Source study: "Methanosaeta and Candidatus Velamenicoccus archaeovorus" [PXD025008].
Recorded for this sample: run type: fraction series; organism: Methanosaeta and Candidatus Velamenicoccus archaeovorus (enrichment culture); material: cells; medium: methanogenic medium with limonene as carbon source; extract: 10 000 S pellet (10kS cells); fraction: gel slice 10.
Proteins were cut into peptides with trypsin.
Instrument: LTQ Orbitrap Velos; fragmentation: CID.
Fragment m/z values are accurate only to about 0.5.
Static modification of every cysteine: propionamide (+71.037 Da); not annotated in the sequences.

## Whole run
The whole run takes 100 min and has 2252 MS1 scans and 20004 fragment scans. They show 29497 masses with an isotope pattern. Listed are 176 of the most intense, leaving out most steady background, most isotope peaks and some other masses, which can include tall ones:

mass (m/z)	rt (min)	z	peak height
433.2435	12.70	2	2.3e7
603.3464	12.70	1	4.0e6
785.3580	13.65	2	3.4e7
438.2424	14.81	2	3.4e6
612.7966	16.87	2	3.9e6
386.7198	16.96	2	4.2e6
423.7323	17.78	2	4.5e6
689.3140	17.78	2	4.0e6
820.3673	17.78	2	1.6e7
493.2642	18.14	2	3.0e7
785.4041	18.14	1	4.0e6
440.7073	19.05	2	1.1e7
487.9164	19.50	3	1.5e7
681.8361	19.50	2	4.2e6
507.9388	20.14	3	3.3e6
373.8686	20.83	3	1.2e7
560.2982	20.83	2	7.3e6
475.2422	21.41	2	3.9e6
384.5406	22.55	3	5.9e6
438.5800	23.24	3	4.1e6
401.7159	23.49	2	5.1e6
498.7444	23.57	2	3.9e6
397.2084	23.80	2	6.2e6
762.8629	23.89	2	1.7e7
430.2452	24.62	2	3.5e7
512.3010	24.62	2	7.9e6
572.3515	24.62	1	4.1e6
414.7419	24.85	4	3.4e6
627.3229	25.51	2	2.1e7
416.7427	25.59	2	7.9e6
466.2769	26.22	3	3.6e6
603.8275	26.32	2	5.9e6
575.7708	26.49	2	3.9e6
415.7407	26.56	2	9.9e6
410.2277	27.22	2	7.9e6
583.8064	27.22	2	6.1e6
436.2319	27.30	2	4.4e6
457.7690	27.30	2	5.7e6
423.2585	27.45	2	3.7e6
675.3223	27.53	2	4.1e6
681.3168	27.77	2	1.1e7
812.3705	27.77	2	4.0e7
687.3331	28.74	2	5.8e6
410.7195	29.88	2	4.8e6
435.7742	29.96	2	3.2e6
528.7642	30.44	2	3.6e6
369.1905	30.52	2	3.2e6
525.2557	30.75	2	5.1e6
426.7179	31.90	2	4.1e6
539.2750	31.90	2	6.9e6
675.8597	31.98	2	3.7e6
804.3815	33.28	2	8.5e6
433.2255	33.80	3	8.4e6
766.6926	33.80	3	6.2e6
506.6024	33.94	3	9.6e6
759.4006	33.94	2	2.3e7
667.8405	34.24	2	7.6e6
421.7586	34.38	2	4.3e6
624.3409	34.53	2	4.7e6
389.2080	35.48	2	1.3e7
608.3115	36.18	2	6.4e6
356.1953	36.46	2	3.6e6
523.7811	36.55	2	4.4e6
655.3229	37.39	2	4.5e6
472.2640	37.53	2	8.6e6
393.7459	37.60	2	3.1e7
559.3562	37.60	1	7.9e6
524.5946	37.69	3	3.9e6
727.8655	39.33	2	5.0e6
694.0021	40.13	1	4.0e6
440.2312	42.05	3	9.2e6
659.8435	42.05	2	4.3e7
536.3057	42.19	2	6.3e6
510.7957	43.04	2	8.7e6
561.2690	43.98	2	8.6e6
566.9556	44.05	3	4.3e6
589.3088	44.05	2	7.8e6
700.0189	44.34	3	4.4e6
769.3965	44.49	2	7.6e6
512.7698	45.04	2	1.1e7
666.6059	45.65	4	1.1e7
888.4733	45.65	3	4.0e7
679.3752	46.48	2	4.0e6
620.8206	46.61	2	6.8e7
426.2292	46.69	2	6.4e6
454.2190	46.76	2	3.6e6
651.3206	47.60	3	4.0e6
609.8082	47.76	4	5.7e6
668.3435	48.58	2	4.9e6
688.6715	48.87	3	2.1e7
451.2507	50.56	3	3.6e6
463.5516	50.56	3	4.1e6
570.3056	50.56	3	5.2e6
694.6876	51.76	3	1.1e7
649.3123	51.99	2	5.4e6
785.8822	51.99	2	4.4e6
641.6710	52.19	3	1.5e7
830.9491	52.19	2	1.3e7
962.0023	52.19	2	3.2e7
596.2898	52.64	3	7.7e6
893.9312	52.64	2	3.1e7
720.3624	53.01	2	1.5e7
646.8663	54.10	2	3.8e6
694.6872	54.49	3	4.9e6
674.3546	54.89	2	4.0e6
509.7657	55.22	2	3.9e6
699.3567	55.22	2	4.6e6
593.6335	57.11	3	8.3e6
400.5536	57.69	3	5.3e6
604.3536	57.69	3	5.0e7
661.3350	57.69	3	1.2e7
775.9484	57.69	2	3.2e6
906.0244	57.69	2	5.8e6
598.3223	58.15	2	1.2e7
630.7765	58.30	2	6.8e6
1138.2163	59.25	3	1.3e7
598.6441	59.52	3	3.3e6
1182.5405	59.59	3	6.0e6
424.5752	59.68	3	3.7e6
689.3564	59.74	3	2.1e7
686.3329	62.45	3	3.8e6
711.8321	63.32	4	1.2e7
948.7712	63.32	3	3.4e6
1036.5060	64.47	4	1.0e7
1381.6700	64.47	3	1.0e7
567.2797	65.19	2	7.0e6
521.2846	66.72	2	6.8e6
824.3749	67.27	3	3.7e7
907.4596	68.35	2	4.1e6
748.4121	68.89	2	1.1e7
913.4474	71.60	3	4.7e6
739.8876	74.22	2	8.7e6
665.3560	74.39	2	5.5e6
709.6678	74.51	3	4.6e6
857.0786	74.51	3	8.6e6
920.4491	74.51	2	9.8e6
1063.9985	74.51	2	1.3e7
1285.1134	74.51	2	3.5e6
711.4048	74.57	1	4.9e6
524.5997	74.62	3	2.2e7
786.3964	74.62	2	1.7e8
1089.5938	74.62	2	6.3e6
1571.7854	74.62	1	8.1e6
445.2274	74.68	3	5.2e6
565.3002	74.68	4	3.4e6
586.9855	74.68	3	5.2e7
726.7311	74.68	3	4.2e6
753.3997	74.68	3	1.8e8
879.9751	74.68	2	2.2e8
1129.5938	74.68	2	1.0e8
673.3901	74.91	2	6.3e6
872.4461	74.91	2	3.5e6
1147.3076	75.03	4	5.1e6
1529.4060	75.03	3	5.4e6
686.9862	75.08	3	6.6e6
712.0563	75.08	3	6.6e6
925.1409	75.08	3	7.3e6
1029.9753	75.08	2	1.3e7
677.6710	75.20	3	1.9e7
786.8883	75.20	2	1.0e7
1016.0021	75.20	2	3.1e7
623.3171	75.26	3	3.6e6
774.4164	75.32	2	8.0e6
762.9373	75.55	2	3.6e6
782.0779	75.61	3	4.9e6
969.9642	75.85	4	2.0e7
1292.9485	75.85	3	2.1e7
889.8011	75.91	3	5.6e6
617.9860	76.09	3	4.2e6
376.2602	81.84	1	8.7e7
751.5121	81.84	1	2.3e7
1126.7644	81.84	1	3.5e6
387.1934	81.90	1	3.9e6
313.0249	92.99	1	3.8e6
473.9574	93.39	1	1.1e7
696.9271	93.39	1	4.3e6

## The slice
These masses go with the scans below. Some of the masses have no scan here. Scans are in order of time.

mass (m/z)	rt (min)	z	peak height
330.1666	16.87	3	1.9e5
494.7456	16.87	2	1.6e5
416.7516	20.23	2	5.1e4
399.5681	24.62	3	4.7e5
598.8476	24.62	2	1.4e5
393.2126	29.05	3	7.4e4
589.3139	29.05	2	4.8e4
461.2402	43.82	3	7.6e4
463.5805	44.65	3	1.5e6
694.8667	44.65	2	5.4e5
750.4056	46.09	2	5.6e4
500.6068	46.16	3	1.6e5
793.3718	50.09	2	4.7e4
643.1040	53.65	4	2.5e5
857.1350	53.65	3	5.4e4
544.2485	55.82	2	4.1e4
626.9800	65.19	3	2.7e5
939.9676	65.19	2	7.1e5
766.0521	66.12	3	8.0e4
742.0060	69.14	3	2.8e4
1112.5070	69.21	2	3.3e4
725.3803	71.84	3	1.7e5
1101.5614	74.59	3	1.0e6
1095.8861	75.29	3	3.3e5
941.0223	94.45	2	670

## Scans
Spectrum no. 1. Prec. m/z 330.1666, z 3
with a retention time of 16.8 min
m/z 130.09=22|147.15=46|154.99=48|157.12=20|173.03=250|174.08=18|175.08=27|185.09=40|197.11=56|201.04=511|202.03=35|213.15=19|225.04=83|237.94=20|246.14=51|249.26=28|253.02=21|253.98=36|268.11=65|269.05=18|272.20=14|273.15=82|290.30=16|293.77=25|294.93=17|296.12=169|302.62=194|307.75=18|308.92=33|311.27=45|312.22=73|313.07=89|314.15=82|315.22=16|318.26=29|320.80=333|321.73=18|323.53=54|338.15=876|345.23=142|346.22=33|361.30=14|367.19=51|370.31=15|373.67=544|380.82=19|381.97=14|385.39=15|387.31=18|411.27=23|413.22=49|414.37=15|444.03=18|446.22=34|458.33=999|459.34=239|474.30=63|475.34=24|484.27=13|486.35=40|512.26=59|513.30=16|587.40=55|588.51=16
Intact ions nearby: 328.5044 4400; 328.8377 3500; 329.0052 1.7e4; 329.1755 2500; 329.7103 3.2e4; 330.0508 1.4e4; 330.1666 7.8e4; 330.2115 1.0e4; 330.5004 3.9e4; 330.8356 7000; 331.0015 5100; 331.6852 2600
Ions assigned: 175.08 = y1, 338.15 = y2, 302.62 = y4²⁺, 373.67 = y6²⁺, 225.04 = b2-H2O, 296.12 = b3-H2O
ID: ELAAEHYR
Confidence: 99%
Also possible: n/a

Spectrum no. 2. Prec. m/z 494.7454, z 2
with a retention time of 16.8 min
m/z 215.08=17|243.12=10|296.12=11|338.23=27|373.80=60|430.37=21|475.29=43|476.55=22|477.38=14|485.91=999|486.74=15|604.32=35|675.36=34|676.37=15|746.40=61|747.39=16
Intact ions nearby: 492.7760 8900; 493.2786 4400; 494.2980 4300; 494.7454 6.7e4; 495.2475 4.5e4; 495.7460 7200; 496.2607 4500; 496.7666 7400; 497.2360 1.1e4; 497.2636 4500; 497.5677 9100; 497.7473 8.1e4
Ions assigned: 338.23 = y2, 475.29 = y3, 604.32 = y4, 675.36 = y5, 746.40 = y6, 373.80 = y6²⁺, 430.37 = y7²⁺, 243.12 = b2, 485.91 = parent-H2O²⁺, 676.37 = y5 13C, 747.39 = y6 13C
ID: ELAAEHYR
Confidence: 99%
Also possible: n/a

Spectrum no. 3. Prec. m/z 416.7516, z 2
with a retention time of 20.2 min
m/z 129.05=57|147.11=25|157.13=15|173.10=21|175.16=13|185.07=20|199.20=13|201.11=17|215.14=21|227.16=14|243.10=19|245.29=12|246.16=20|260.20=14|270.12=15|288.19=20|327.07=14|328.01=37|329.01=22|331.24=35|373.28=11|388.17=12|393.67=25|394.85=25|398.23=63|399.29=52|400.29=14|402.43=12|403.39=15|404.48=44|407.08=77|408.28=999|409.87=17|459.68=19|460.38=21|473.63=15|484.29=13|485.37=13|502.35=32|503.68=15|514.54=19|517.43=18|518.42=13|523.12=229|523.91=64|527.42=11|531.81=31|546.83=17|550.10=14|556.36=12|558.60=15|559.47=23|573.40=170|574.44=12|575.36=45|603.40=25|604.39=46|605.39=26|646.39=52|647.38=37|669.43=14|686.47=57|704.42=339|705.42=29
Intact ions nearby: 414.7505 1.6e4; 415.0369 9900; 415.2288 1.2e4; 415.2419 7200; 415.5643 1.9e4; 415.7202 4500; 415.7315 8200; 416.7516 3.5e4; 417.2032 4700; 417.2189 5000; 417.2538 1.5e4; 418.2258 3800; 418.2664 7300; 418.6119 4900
Ions assigned: 147.11 = y1, 331.24 = y3, 460.38 = y4, 573.40 = y5, 704.42 = y6, 502.35 = b4, 129.05 = y1-H2O, 574.44 = y5 13C, 705.42 = y6 13C
ID: KMLEALK
Confidence: 99%
Also possible: n/a

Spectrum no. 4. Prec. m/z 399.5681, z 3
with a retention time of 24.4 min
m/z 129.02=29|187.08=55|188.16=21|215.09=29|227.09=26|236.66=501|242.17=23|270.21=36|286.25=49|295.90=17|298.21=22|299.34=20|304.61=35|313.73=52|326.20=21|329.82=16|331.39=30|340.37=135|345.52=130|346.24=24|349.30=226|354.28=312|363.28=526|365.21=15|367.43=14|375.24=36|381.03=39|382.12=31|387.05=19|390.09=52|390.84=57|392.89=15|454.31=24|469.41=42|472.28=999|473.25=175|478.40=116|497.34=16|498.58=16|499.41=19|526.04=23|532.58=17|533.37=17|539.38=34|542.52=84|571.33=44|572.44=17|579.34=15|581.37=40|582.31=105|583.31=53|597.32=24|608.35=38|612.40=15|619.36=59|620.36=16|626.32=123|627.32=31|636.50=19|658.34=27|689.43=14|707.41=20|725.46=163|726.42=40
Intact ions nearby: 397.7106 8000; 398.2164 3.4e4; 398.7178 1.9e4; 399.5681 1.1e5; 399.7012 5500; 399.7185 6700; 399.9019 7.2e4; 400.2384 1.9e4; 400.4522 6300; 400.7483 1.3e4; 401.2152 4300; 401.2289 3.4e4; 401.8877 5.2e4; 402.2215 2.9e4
Ions assigned: 375.24 = y3, 472.28 = y4, 236.66 = y4²⁺, 571.33 = y5, 286.25 = y5²⁺, 658.34 = y6, 478.40 = y9²⁺, 542.52 = y10²⁺, 242.17 = b2, 539.38 = b5, 270.21 = b5²⁺, 626.32 = b6, 313.73 = b6²⁺, 725.46 = b7, 363.28 = b7²⁺, 526.04 = b10²⁺, 454.31 = y4-H2O, 354.28 = b7-H2O²⁺, 473.25 = y4 13C, 572.44 = y5 13C, 627.32 = b6 13C, 726.42 = b7 13C
ID: IKPEASVPLDK
Confidence: 99%
Also possible: n/a

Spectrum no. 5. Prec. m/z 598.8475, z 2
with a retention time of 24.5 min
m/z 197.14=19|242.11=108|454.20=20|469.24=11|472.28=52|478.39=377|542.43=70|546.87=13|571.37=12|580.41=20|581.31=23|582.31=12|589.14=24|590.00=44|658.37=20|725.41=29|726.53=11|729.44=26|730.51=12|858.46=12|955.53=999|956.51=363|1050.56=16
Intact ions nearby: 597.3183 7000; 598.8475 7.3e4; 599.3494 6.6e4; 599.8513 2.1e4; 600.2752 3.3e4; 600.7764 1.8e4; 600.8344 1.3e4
Same neutral mass as scan 4, at another charge and at about the same time. Recurring here: that scan's b2, b7, y4, y9²⁺ and y10²⁺.
Ions assigned: 472.28 = y4, 729.44 = y7, 955.53 = y9, 478.39 = y9²⁺, 542.43 = y10²⁺, 242.11 = b2, 725.41 = b7, 1050.56 = b10, 454.20 = y4-H2O, 590.00 = parent-H2O²⁺, 726.53 = b7 13C, 730.51 = y7 13C, 956.51 = y9 13C
ID: IKPEASVPLDK
Confidence: 99%
Also possible: n/a

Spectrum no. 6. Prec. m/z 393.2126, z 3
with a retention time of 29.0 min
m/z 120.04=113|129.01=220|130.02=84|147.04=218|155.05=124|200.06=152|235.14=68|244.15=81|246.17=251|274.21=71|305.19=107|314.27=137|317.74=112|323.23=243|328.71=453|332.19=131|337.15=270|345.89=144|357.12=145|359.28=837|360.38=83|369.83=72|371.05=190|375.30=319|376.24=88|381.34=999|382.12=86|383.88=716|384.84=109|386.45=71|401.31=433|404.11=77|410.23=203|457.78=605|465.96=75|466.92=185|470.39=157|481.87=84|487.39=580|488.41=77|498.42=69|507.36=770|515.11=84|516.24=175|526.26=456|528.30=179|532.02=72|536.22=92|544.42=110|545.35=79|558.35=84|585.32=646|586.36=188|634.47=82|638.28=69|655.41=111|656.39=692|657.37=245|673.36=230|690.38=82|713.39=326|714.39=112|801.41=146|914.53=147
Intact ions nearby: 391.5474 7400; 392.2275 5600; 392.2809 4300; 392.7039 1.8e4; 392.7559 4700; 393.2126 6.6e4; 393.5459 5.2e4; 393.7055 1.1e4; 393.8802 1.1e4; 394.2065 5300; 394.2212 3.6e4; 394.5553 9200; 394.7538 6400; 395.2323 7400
Ions assigned: 147.04 = y1, 246.17 = y2, 359.28 = y3, 487.39 = y4, 244.15 = y4²⁺, 634.47 = y5, 317.74 = y5²⁺, 544.42 = b4, 410.23 = b6²⁺, 466.92 = b7²⁺, 129.01 = y1-H2O, 235.14 = y4-H2O²⁺, 401.31 = b6-H2O²⁺, 457.78 = b7-H2O²⁺, 507.36 = b8-H2O²⁺, 120.04 = F immonium, 360.38 = y3 13C, 488.41 = y4 13C
ID: EREEFQIVK
Confidence: 95%
Also possible: n/a

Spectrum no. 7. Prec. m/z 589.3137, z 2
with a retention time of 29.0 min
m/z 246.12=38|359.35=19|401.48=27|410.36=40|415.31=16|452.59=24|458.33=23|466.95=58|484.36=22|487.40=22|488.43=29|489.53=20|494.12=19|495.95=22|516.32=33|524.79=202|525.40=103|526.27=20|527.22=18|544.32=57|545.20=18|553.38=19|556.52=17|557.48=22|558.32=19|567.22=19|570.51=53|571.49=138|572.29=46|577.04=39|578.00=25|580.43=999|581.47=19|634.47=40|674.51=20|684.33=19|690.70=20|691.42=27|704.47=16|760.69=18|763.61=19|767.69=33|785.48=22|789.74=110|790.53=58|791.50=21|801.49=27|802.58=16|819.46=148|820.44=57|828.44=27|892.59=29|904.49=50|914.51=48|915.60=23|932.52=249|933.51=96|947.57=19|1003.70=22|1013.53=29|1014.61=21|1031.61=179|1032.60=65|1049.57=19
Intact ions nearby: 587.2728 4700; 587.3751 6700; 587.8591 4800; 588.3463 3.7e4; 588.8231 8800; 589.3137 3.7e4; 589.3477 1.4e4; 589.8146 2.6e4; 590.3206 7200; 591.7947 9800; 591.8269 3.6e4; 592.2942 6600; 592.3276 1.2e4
Same neutral mass as scan 6, in a different charge state and at about the same time. The peaks in common include scan 6's b4, y2, y3, y4 and y5.
Ions assigned: 246.12 = y2, 359.35 = y3, 487.40 = y4, 634.47 = y5, 892.59 = y7, 524.79 = y8²⁺, 544.32 = b4, 691.42 = b5, 819.46 = b6, 932.52 = b7, 1031.61 = b8, 801.49 = b6-H2O, 914.51 = b7-H2O, 1013.53 = b8-H2O, 904.49 = a7, 580.43 = parent-H2O²⁺, 545.20 = b4 13C, 802.58 = b6-H2O 13C, 820.44 = b6 13C, 933.51 = b7 13C, 1032.60 = b8 13C
ID: EREEFQIVK
Confidence: 99%
Also possible: n/a

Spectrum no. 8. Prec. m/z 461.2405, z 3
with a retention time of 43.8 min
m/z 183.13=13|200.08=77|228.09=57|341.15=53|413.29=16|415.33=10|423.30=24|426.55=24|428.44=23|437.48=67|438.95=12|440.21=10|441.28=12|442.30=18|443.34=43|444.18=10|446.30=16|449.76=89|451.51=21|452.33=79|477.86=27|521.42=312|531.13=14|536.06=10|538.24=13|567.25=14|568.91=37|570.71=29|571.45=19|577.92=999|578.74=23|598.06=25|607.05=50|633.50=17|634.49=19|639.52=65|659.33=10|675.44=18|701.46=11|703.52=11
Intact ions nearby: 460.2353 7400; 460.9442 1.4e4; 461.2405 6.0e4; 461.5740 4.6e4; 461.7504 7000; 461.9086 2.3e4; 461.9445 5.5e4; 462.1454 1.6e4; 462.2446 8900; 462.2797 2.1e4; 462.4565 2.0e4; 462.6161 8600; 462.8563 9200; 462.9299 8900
Ions assigned: 477.86 = y8²⁺, 521.42 = y9²⁺, 577.92 = y10²⁺, 341.15 = b3, 200.08 = a2
ID: NLLSEDVDHIAR
Confidence: 99%
Also possible: n/a

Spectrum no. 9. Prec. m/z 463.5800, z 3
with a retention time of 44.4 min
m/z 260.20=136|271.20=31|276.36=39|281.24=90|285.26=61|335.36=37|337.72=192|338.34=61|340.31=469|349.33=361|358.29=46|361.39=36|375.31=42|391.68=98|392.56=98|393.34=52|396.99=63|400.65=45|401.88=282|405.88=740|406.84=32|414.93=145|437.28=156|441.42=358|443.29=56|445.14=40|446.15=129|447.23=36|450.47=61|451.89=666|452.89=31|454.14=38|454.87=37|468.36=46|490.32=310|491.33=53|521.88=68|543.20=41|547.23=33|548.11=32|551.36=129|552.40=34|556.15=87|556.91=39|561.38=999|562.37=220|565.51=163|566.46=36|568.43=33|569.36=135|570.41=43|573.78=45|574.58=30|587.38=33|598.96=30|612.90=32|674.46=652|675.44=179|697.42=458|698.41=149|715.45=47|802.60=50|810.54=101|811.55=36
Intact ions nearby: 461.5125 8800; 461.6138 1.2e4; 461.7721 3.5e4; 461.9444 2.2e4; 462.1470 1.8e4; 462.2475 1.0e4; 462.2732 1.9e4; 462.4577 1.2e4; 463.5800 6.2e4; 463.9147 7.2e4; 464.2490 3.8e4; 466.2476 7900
Ions assigned: 260.20 = y2, 375.31 = y3, 490.32 = y4, 561.38 = y5, 281.24 = y5²⁺, 674.46 = y6, 337.72 = y6²⁺, 802.60 = y7, 401.88 = y7²⁺, 587.38 = b5, 715.45 = b6, 414.93 = b7²⁺, 565.51 = b10²⁺, 569.36 = b5-H2O, 349.33 = b6-H2O²⁺, 810.54 = b7-H2O, 405.88 = b7-H2O²⁺, 441.42 = b8-H2O²⁺, 491.33 = y4 13C, 562.37 = y5 13C, 675.44 = y6 13C, 811.55 = b7-H2O 13C
ID: EKDLTQLADDIK
Confidence: 99%
Also possible: n/a

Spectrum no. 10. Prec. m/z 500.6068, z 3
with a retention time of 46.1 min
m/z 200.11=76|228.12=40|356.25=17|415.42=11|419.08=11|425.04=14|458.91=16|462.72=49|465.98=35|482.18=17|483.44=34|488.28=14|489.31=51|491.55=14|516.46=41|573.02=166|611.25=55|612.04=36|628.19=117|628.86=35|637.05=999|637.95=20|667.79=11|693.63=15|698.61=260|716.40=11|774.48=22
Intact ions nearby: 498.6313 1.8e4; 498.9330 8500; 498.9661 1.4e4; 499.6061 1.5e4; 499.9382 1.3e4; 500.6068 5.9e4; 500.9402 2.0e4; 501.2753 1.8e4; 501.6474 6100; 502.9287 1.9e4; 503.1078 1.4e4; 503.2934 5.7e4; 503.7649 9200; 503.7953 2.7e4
Ions assigned: 516.46 = y8²⁺, 573.02 = y9²⁺, 637.05 = y10²⁺, 462.72 = y11³⁺, 228.12 = b2, 200.11 = a2, 628.19 = y10-H2O²⁺ or y10-NH3²⁺
ID: NIQIDLEIEKER
Confidence: 90%
Also possible: n/a

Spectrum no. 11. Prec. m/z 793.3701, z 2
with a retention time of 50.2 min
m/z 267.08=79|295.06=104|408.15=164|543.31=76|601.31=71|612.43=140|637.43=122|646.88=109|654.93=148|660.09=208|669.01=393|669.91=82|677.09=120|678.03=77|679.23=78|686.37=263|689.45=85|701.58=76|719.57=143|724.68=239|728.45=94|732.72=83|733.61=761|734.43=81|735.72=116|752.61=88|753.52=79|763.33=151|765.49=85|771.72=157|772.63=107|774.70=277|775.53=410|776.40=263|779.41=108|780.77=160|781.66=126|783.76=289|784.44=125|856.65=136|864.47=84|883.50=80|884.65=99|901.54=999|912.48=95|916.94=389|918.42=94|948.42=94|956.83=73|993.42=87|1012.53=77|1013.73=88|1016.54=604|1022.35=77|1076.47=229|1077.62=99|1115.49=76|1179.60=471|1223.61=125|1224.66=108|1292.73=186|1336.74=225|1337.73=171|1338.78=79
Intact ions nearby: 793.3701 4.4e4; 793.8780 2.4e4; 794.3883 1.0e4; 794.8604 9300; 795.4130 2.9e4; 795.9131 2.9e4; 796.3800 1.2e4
Ions assigned: -
ID: none found

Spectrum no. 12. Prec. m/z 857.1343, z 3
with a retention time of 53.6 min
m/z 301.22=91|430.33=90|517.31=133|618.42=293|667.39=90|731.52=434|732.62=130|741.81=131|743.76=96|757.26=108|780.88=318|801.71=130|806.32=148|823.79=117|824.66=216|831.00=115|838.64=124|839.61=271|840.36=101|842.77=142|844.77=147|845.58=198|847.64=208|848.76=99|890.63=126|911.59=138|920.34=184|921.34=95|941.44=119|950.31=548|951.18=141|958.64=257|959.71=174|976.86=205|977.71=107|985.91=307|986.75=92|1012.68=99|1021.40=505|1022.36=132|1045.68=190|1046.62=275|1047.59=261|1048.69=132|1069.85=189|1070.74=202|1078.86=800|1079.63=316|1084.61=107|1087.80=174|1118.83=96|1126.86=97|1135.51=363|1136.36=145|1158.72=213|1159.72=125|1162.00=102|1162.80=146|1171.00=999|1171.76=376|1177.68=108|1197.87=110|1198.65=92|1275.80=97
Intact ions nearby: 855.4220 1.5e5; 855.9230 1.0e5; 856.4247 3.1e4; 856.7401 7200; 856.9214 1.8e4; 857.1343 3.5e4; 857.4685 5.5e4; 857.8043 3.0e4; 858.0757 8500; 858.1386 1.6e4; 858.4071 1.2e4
Ions assigned: 517.31 = y4, 618.42 = y5, 731.52 = y6, 844.77 = y7, 958.64 = y8, 1087.80 = y9, 1158.72 = y10, 743.76 = y13²⁺, 950.31 = y17²⁺, 985.91 = y18²⁺, 1021.40 = y19²⁺, 1078.86 = y20²⁺, 1135.51 = y21²⁺, 1171.00 = y22²⁺, 780.88 = y22³⁺, 301.22 = b3, 1084.61 = b11, 741.81 = b15²⁺, 920.34 = b18²⁺, 976.86 = b19²⁺ or y18-H2O²⁺, 732.62 = y6 13C, 959.71 = y8 13C, 1159.72 = y10 13C
ID: TQAIDAAGIKDKAQAENLLTQTLR
Confidence: 99%
Also possible: n/a

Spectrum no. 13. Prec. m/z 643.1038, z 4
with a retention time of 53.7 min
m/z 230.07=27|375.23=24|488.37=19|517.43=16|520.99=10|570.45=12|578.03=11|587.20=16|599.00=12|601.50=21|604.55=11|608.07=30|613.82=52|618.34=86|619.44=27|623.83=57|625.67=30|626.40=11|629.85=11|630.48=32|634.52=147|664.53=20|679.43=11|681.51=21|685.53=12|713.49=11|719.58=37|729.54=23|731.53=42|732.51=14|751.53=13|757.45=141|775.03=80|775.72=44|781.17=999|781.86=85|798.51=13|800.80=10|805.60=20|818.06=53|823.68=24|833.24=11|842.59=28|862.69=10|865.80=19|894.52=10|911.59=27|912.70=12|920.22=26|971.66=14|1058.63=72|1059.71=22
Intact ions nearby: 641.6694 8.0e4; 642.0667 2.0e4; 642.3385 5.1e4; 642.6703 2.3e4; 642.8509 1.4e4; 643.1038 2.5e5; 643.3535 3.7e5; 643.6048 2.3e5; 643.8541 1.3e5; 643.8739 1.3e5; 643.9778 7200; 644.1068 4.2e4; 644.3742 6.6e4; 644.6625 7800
The same neutral mass as scan 12, at another charge and at about the same time. Shared peaks include that scan's b18²⁺, y5, y6 and y22³⁺.
Ions assigned: 618.34 = y5, 731.53 = y6, 719.58 = y20³⁺, 757.45 = y21³⁺, 781.17 = y22³⁺, 230.07 = b2, 920.22 = b18²⁺, 619.44 = y5 13C, 732.51 = y6 13C
ID: TQAIDAAGIKDKAQAENLLTQTLR
Confidence: 90%
Also possible: n/a

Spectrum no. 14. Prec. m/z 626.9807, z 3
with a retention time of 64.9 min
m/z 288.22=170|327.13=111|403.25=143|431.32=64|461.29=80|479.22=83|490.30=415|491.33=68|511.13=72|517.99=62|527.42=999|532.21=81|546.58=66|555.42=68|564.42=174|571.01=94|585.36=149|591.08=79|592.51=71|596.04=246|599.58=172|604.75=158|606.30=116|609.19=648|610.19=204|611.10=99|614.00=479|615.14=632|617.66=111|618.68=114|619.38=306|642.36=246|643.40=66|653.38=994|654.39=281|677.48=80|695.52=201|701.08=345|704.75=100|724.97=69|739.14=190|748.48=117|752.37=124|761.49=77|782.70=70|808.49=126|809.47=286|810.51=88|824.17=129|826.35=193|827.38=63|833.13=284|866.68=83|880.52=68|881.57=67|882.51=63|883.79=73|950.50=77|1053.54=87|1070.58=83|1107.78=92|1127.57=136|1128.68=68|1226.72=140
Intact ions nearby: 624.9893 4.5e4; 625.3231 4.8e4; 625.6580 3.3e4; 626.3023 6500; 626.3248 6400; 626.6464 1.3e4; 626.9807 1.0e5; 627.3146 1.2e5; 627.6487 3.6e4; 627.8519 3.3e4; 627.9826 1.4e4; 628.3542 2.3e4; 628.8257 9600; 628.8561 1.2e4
Ions assigned: 288.22 = y2, 403.25 = y3, 490.30 = y4, 653.38 = y5, 752.37 = y6, 809.47 = y7, 1053.54 = y9, 527.42 = y9²⁺, 571.01 = y10²⁺, 619.38 = y11²⁺, 701.08 = y12²⁺, 782.70 = y13²⁺, 833.13 = y14²⁺, 883.79 = y15²⁺, 642.36 = b5, 826.35 = b7, 1070.58 = b9, 1127.57 = b10, 564.42 = b10²⁺, 1226.72 = b11, 614.00 = b11²⁺, 695.52 = b12²⁺, 739.14 = b13²⁺, 461.29 = b4-H2O, 808.49 = b7-H2O, 555.42 = b10-H2O²⁺, 479.22 = b4 or y8²⁺, 491.33 = y4 13C, 643.40 = b5 13C, 654.39 = y5 13C, 810.51 = y7 13C, 827.38 = b7 13C, 1128.68 = b10 13C
ID: ITTYYPSPFGVYSDLR
Confidence: 99%
Also possible: n/a

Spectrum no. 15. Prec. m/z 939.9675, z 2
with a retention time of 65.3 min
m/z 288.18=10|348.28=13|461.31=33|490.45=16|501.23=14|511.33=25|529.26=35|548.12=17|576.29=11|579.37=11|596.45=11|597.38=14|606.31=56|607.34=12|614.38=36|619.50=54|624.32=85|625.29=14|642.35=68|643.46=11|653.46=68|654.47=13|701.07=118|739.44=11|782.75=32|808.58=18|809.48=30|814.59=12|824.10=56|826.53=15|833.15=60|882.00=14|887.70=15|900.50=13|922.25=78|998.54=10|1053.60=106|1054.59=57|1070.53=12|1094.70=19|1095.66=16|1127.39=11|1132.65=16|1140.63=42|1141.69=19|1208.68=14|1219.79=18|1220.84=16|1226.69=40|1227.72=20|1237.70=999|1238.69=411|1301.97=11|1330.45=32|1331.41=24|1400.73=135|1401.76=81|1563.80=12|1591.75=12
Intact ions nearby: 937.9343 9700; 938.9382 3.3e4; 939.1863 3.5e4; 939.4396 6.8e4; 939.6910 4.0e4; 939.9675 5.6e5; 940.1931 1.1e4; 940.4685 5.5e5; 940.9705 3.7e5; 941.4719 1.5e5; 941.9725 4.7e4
The same neutral mass as scan 14, at another charge and at about the same time. Recurring here: that scan's b9, b11, y5, y7, y9, y11²⁺, y12²⁺ and y14²⁺.
Ions assigned: 653.46 = y5, 809.48 = y7, 1053.60 = y9, 1140.63 = y10, 1237.70 = y11, 619.50 = y11²⁺, 1400.73 = y12, 701.07 = y12²⁺, 833.15 = y14²⁺, 642.35 = b5, 1070.53 = b9, 1226.69 = b11, 1591.75 = b14, 824.10 = y14-H2O²⁺, 461.31 = b4-H2O, 624.32 = b5-H2O, 614.38 = a5, 625.29 = b5-H2O 13C, 643.46 = b5 13C, 654.47 = y5 13C, 1054.59 = y9 13C, 1141.69 = y10 13C, 1227.72 = b11 13C, 1238.69 = y11 13C, 1401.76 = y12 13C
ID: ITTYYPSPFGVYSDLR
Confidence: 99%
Also possible: n/a

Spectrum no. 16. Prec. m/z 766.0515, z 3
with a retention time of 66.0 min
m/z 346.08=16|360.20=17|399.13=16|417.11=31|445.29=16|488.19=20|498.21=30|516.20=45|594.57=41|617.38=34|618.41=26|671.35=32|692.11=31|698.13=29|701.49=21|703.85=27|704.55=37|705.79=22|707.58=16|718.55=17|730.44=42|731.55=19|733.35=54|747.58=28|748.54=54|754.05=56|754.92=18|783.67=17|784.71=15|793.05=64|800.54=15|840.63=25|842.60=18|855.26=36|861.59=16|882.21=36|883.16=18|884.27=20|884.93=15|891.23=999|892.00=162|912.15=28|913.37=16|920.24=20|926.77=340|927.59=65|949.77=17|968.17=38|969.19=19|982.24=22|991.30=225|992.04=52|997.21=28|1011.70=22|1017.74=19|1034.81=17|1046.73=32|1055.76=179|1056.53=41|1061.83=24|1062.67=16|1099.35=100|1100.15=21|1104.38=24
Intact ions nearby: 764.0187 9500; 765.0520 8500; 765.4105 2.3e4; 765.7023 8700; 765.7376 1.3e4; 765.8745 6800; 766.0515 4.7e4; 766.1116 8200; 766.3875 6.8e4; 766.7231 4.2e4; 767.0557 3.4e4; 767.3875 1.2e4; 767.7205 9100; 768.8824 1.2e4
Ions assigned: 617.38 = y5, 730.44 = y6, 793.05 = y13²⁺, 926.77 = y16²⁺, 991.30 = y17²⁺, 1055.76 = y18²⁺, 1099.35 = y19²⁺, 840.63 = b15²⁺, 891.23 = y15²⁺ or b16²⁺, 731.55 = y6 13C
ID: VSEEAPVCEVAHIMLTQNVR
Confidence: 99%
Also possible: n/a

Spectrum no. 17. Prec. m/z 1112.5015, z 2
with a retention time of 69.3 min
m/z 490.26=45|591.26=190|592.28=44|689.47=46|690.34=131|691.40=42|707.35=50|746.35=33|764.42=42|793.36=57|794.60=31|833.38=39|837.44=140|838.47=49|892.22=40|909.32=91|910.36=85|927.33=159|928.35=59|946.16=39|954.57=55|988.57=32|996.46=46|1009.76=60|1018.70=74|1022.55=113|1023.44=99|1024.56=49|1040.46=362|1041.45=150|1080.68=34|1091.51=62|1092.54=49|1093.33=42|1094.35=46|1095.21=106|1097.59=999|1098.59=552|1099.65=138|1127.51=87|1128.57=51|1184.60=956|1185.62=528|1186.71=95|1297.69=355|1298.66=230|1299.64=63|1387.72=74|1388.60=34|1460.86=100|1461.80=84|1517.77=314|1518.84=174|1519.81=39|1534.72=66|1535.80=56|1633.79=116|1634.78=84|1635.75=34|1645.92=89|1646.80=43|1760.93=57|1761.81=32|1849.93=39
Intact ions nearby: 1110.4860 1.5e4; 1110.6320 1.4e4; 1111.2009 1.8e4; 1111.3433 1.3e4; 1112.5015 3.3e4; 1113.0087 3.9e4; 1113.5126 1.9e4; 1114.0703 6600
Ions assigned: 490.26 = y4, 591.26 = y5, 690.34 = y6, 837.44 = y7, 1097.59 = y9, 1184.60 = y10, 1297.69 = y11, 1460.86 = y12, 1517.77 = y13, 1645.92 = y14, 1760.93 = y15, 954.57 = y16²⁺, 1018.70 = y17²⁺, 707.35 = b6, 764.42 = b7, 927.33 = b8, 1040.46 = b9, 1127.51 = b10, 1387.72 = b12, 1534.72 = b13, 1633.79 = b14, 1849.93 = b16, 1080.68 = y9-NH3, 746.35 = b7-H2O, 909.32 = b8-H2O, 1022.55 = b9-H2O, 592.28 = y5 13C, 691.40 = y6 13C, 838.47 = y7 13C, 928.35 = b8 13C, 1041.45 = b9 13C, 1098.59 = y9 13C, 1128.57 = b10 13C, 1185.62 = y10 13C, 1298.66 = y11 13C, 1388.60 = b12 13C, 1461.80 = y12 13C, 1518.84 = y13 13C, 1535.80 = b13 13C, 1634.78 = b14 13C, 1646.80 = y14 13C, 1761.81 = y15 13C
ID: GMQFDQGYLSPYFVTDAER
Confidence: 99%
Also possible: n/a

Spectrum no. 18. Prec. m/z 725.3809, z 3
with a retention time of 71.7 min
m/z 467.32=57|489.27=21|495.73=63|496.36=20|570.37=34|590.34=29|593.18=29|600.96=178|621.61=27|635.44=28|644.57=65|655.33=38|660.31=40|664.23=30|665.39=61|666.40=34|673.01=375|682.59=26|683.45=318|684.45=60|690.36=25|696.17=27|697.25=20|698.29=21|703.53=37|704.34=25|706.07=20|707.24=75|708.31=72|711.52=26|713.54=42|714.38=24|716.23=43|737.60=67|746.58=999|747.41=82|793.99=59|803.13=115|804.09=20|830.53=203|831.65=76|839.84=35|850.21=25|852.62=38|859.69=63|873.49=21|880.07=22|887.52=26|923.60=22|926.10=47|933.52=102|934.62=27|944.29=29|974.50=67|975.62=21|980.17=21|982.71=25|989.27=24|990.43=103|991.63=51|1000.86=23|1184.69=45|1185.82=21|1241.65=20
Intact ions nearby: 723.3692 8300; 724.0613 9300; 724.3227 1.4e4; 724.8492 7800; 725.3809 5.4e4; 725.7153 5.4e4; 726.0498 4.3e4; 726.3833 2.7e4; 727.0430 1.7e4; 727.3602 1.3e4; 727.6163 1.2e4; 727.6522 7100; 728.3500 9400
Ions assigned: 489.27 = y4, 590.34 = y5, 933.52 = y8, 990.43 = y9, 600.96 = y11²⁺, 673.01 = y13²⁺, 746.58 = y14²⁺, 803.13 = y15²⁺, 923.60 = y17²⁺, 570.37 = b6, 683.45 = b7, 830.53 = b8, 887.52 = b9, 1184.69 = b12, 1241.65 = b13, 665.39 = b7-H2O, 684.45 = b7 13C, 831.65 = b8 13C, 934.62 = y8 13C, 1185.82 = b12 13C
ID: AGVTQIIFGSPLGPDMTNSIR
Confidence: 99%
Also possible: n/a

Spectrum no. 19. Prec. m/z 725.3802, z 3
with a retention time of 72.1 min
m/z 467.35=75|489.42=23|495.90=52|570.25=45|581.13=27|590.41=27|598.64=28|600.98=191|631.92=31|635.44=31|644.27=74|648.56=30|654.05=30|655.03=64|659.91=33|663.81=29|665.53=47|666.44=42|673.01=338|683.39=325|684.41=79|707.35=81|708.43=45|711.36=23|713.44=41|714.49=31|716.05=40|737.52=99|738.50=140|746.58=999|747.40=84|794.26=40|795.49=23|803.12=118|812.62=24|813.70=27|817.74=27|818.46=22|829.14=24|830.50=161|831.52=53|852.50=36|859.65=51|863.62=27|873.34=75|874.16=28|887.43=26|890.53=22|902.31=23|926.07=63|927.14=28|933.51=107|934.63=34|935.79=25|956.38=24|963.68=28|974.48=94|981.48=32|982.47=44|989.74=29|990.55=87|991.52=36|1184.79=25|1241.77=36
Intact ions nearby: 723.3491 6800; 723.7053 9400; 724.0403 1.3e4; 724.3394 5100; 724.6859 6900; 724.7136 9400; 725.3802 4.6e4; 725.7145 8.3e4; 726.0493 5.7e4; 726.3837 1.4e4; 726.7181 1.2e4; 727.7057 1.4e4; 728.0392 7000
Same precursor as scan 18 and at about the same time. Shared peaks include that scan's y4, y5, y8, y9, y11²⁺, y13²⁺, y14²⁺ and y15²⁺.
Ions assigned: 489.42 = y4, 590.41 = y5, 933.51 = y8, 990.55 = y9, 600.98 = y11²⁺, 673.01 = y13²⁺, 746.58 = y14²⁺, 803.12 = y15²⁺, 570.25 = b6, 683.39 = b7, 830.50 = b8, 887.43 = b9, 974.48 = b10, 1184.79 = b12, 1241.77 = b13, 737.52 = y14-H2O²⁺, 684.41 = b7 13C, 831.52 = b8 13C, 934.63 = y8 13C
ID: AGVTQIIFGSPLGPDMTNSIR
Confidence: 99%
Also possible: n/a

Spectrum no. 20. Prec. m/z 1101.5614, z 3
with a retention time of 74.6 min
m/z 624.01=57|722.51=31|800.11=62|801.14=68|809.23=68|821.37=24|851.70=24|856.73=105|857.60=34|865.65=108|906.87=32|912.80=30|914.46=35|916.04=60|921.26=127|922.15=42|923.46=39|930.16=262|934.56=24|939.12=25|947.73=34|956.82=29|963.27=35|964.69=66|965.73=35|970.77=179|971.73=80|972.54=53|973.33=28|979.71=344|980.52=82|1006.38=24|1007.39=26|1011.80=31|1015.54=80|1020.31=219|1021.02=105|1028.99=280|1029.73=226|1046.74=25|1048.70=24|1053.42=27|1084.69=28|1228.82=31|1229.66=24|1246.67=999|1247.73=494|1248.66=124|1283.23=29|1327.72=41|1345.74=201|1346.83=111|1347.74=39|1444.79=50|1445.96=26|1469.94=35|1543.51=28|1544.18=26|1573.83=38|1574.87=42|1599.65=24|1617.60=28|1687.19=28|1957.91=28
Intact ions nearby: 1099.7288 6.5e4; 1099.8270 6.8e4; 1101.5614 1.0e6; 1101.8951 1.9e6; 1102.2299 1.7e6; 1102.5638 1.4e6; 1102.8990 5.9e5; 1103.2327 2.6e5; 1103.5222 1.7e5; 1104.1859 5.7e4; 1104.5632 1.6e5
Ions assigned: 722.51 = y8, 821.37 = y9, 934.56 = y10, 1048.70 = y11, 1246.67 = y13, 624.01 = y13²⁺, 1345.74 = y14, 1444.79 = y15, 1573.83 = y16, 865.65 = b14²⁺, 930.16 = b15²⁺, 1957.91 = b16, 979.71 = b16²⁺, 1028.99 = b17²⁺, 1469.94 = b27²⁺, 1543.51 = b28²⁺, 1327.72 = y14-H2O, 1599.65 = b13-NH3, 921.26 = b15-H2O²⁺, 970.77 = b16-H2O²⁺, 1020.31 = b17-H2O²⁺, 1247.73 = y13 13C, 1346.83 = y14 13C, 1445.96 = y15 13C, 1574.87 = y16 13C
ID: QYYNDEVGRYNTLIEVVPTNIVASAAGFAK
Confidence: 90%
Also possible: n/a

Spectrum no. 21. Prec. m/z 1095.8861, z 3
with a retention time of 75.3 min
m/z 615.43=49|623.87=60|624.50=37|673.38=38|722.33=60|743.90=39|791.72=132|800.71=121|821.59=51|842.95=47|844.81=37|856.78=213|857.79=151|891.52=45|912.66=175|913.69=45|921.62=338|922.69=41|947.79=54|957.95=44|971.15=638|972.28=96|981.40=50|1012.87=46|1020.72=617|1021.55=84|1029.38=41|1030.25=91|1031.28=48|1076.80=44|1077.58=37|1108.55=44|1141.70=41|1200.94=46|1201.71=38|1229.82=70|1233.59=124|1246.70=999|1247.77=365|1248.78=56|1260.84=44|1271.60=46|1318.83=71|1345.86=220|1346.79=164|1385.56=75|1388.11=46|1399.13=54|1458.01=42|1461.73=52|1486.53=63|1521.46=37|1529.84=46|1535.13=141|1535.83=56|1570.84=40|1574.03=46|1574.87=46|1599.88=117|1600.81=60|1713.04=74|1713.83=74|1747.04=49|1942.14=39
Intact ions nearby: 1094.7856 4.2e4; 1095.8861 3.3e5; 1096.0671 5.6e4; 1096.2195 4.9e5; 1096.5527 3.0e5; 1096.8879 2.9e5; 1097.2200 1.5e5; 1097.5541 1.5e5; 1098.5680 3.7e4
Relative to scan 20, this peptide measures about 17.03 Da lighter. Shared peaks include that scan's y8, y9, y13, y13²⁺, y14 and y16. Shifted by that mass, divided by the ion's charge: that scan's b14²⁺ to 856.78, b15²⁺ to 921.62, b16²⁺ to 971.15, b17²⁺ to 1020.72, b28²⁺ to 1535.13.
Ions assigned: 722.33 = y8, 821.59 = y9, 1246.70 = y13, 623.87 = y13²⁺, 1345.86 = y14, 1574.03 = y16, 1108.55 = b9, 1271.60 = b10, 1385.56 = b11, 1486.53 = b12, 743.90 = b12²⁺, 1599.88 = b13, 800.71 = b13²⁺, 1713.04 = b14, 856.78 = b14²⁺, 921.62 = b15²⁺, 971.15 = b16²⁺, 1020.72 = b17²⁺, 1233.59 = b21²⁺, 1535.13 = b28²⁺, 1247.77 = y13 13C, 1346.79 = y14 13C, 1574.87 = y16 13C, 1600.81 = b13 13C
ID: (-17.03)-QYYNDEVGRYNTLIEVVPTNIVASAAGFAK
Confidence: 90%
Also possible: n/a

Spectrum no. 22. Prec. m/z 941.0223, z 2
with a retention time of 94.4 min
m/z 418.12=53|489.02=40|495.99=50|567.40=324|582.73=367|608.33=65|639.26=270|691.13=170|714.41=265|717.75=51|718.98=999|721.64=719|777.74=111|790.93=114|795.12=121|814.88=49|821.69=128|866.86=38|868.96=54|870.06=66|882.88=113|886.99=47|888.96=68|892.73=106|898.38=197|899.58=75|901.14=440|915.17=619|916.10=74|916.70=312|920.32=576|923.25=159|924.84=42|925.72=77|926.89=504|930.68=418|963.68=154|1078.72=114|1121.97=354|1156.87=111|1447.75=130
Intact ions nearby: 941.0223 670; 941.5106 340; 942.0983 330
Ions assigned: -
ID: no peptide assigned

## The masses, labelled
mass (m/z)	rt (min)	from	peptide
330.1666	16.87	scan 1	ELAAEHYR
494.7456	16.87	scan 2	ELAAEHYR
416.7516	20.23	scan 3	KMLEALK
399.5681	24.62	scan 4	IKPEASVPLDK
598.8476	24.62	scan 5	IKPEASVPLDK
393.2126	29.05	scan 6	EREEFQIVK
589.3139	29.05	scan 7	EREEFQIVK
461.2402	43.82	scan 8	NLLSEDVDHIAR
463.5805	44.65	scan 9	EKDLTQLADDIK
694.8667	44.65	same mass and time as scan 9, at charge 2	EKDLTQLADDIK
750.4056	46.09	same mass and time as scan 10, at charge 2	NIQIDLEIEKER
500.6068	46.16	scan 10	NIQIDLEIEKER
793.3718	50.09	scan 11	unassigned
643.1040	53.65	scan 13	TQAIDAAGIKDKAQAENLLTQTLR
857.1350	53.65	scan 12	TQAIDAAGIKDKAQAENLLTQTLR
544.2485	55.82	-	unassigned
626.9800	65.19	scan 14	ITTYYPSPFGVYSDLR
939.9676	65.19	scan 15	ITTYYPSPFGVYSDLR
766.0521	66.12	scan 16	VSEEAPVCEVAHIMLTQNVR
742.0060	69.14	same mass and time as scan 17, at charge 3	GMQFDQGYLSPYFVTDAER
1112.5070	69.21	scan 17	GMQFDQGYLSPYFVTDAER
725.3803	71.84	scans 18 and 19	AGVTQIIFGSPLGPDMTNSIR
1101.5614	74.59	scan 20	QYYNDEVGRYNTLIEVVPTNIVASAAGFAK
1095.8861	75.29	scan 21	(-17.03)-QYYNDEVGRYNTLIEVVPTNIVASAAGFAK
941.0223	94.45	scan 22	unassigned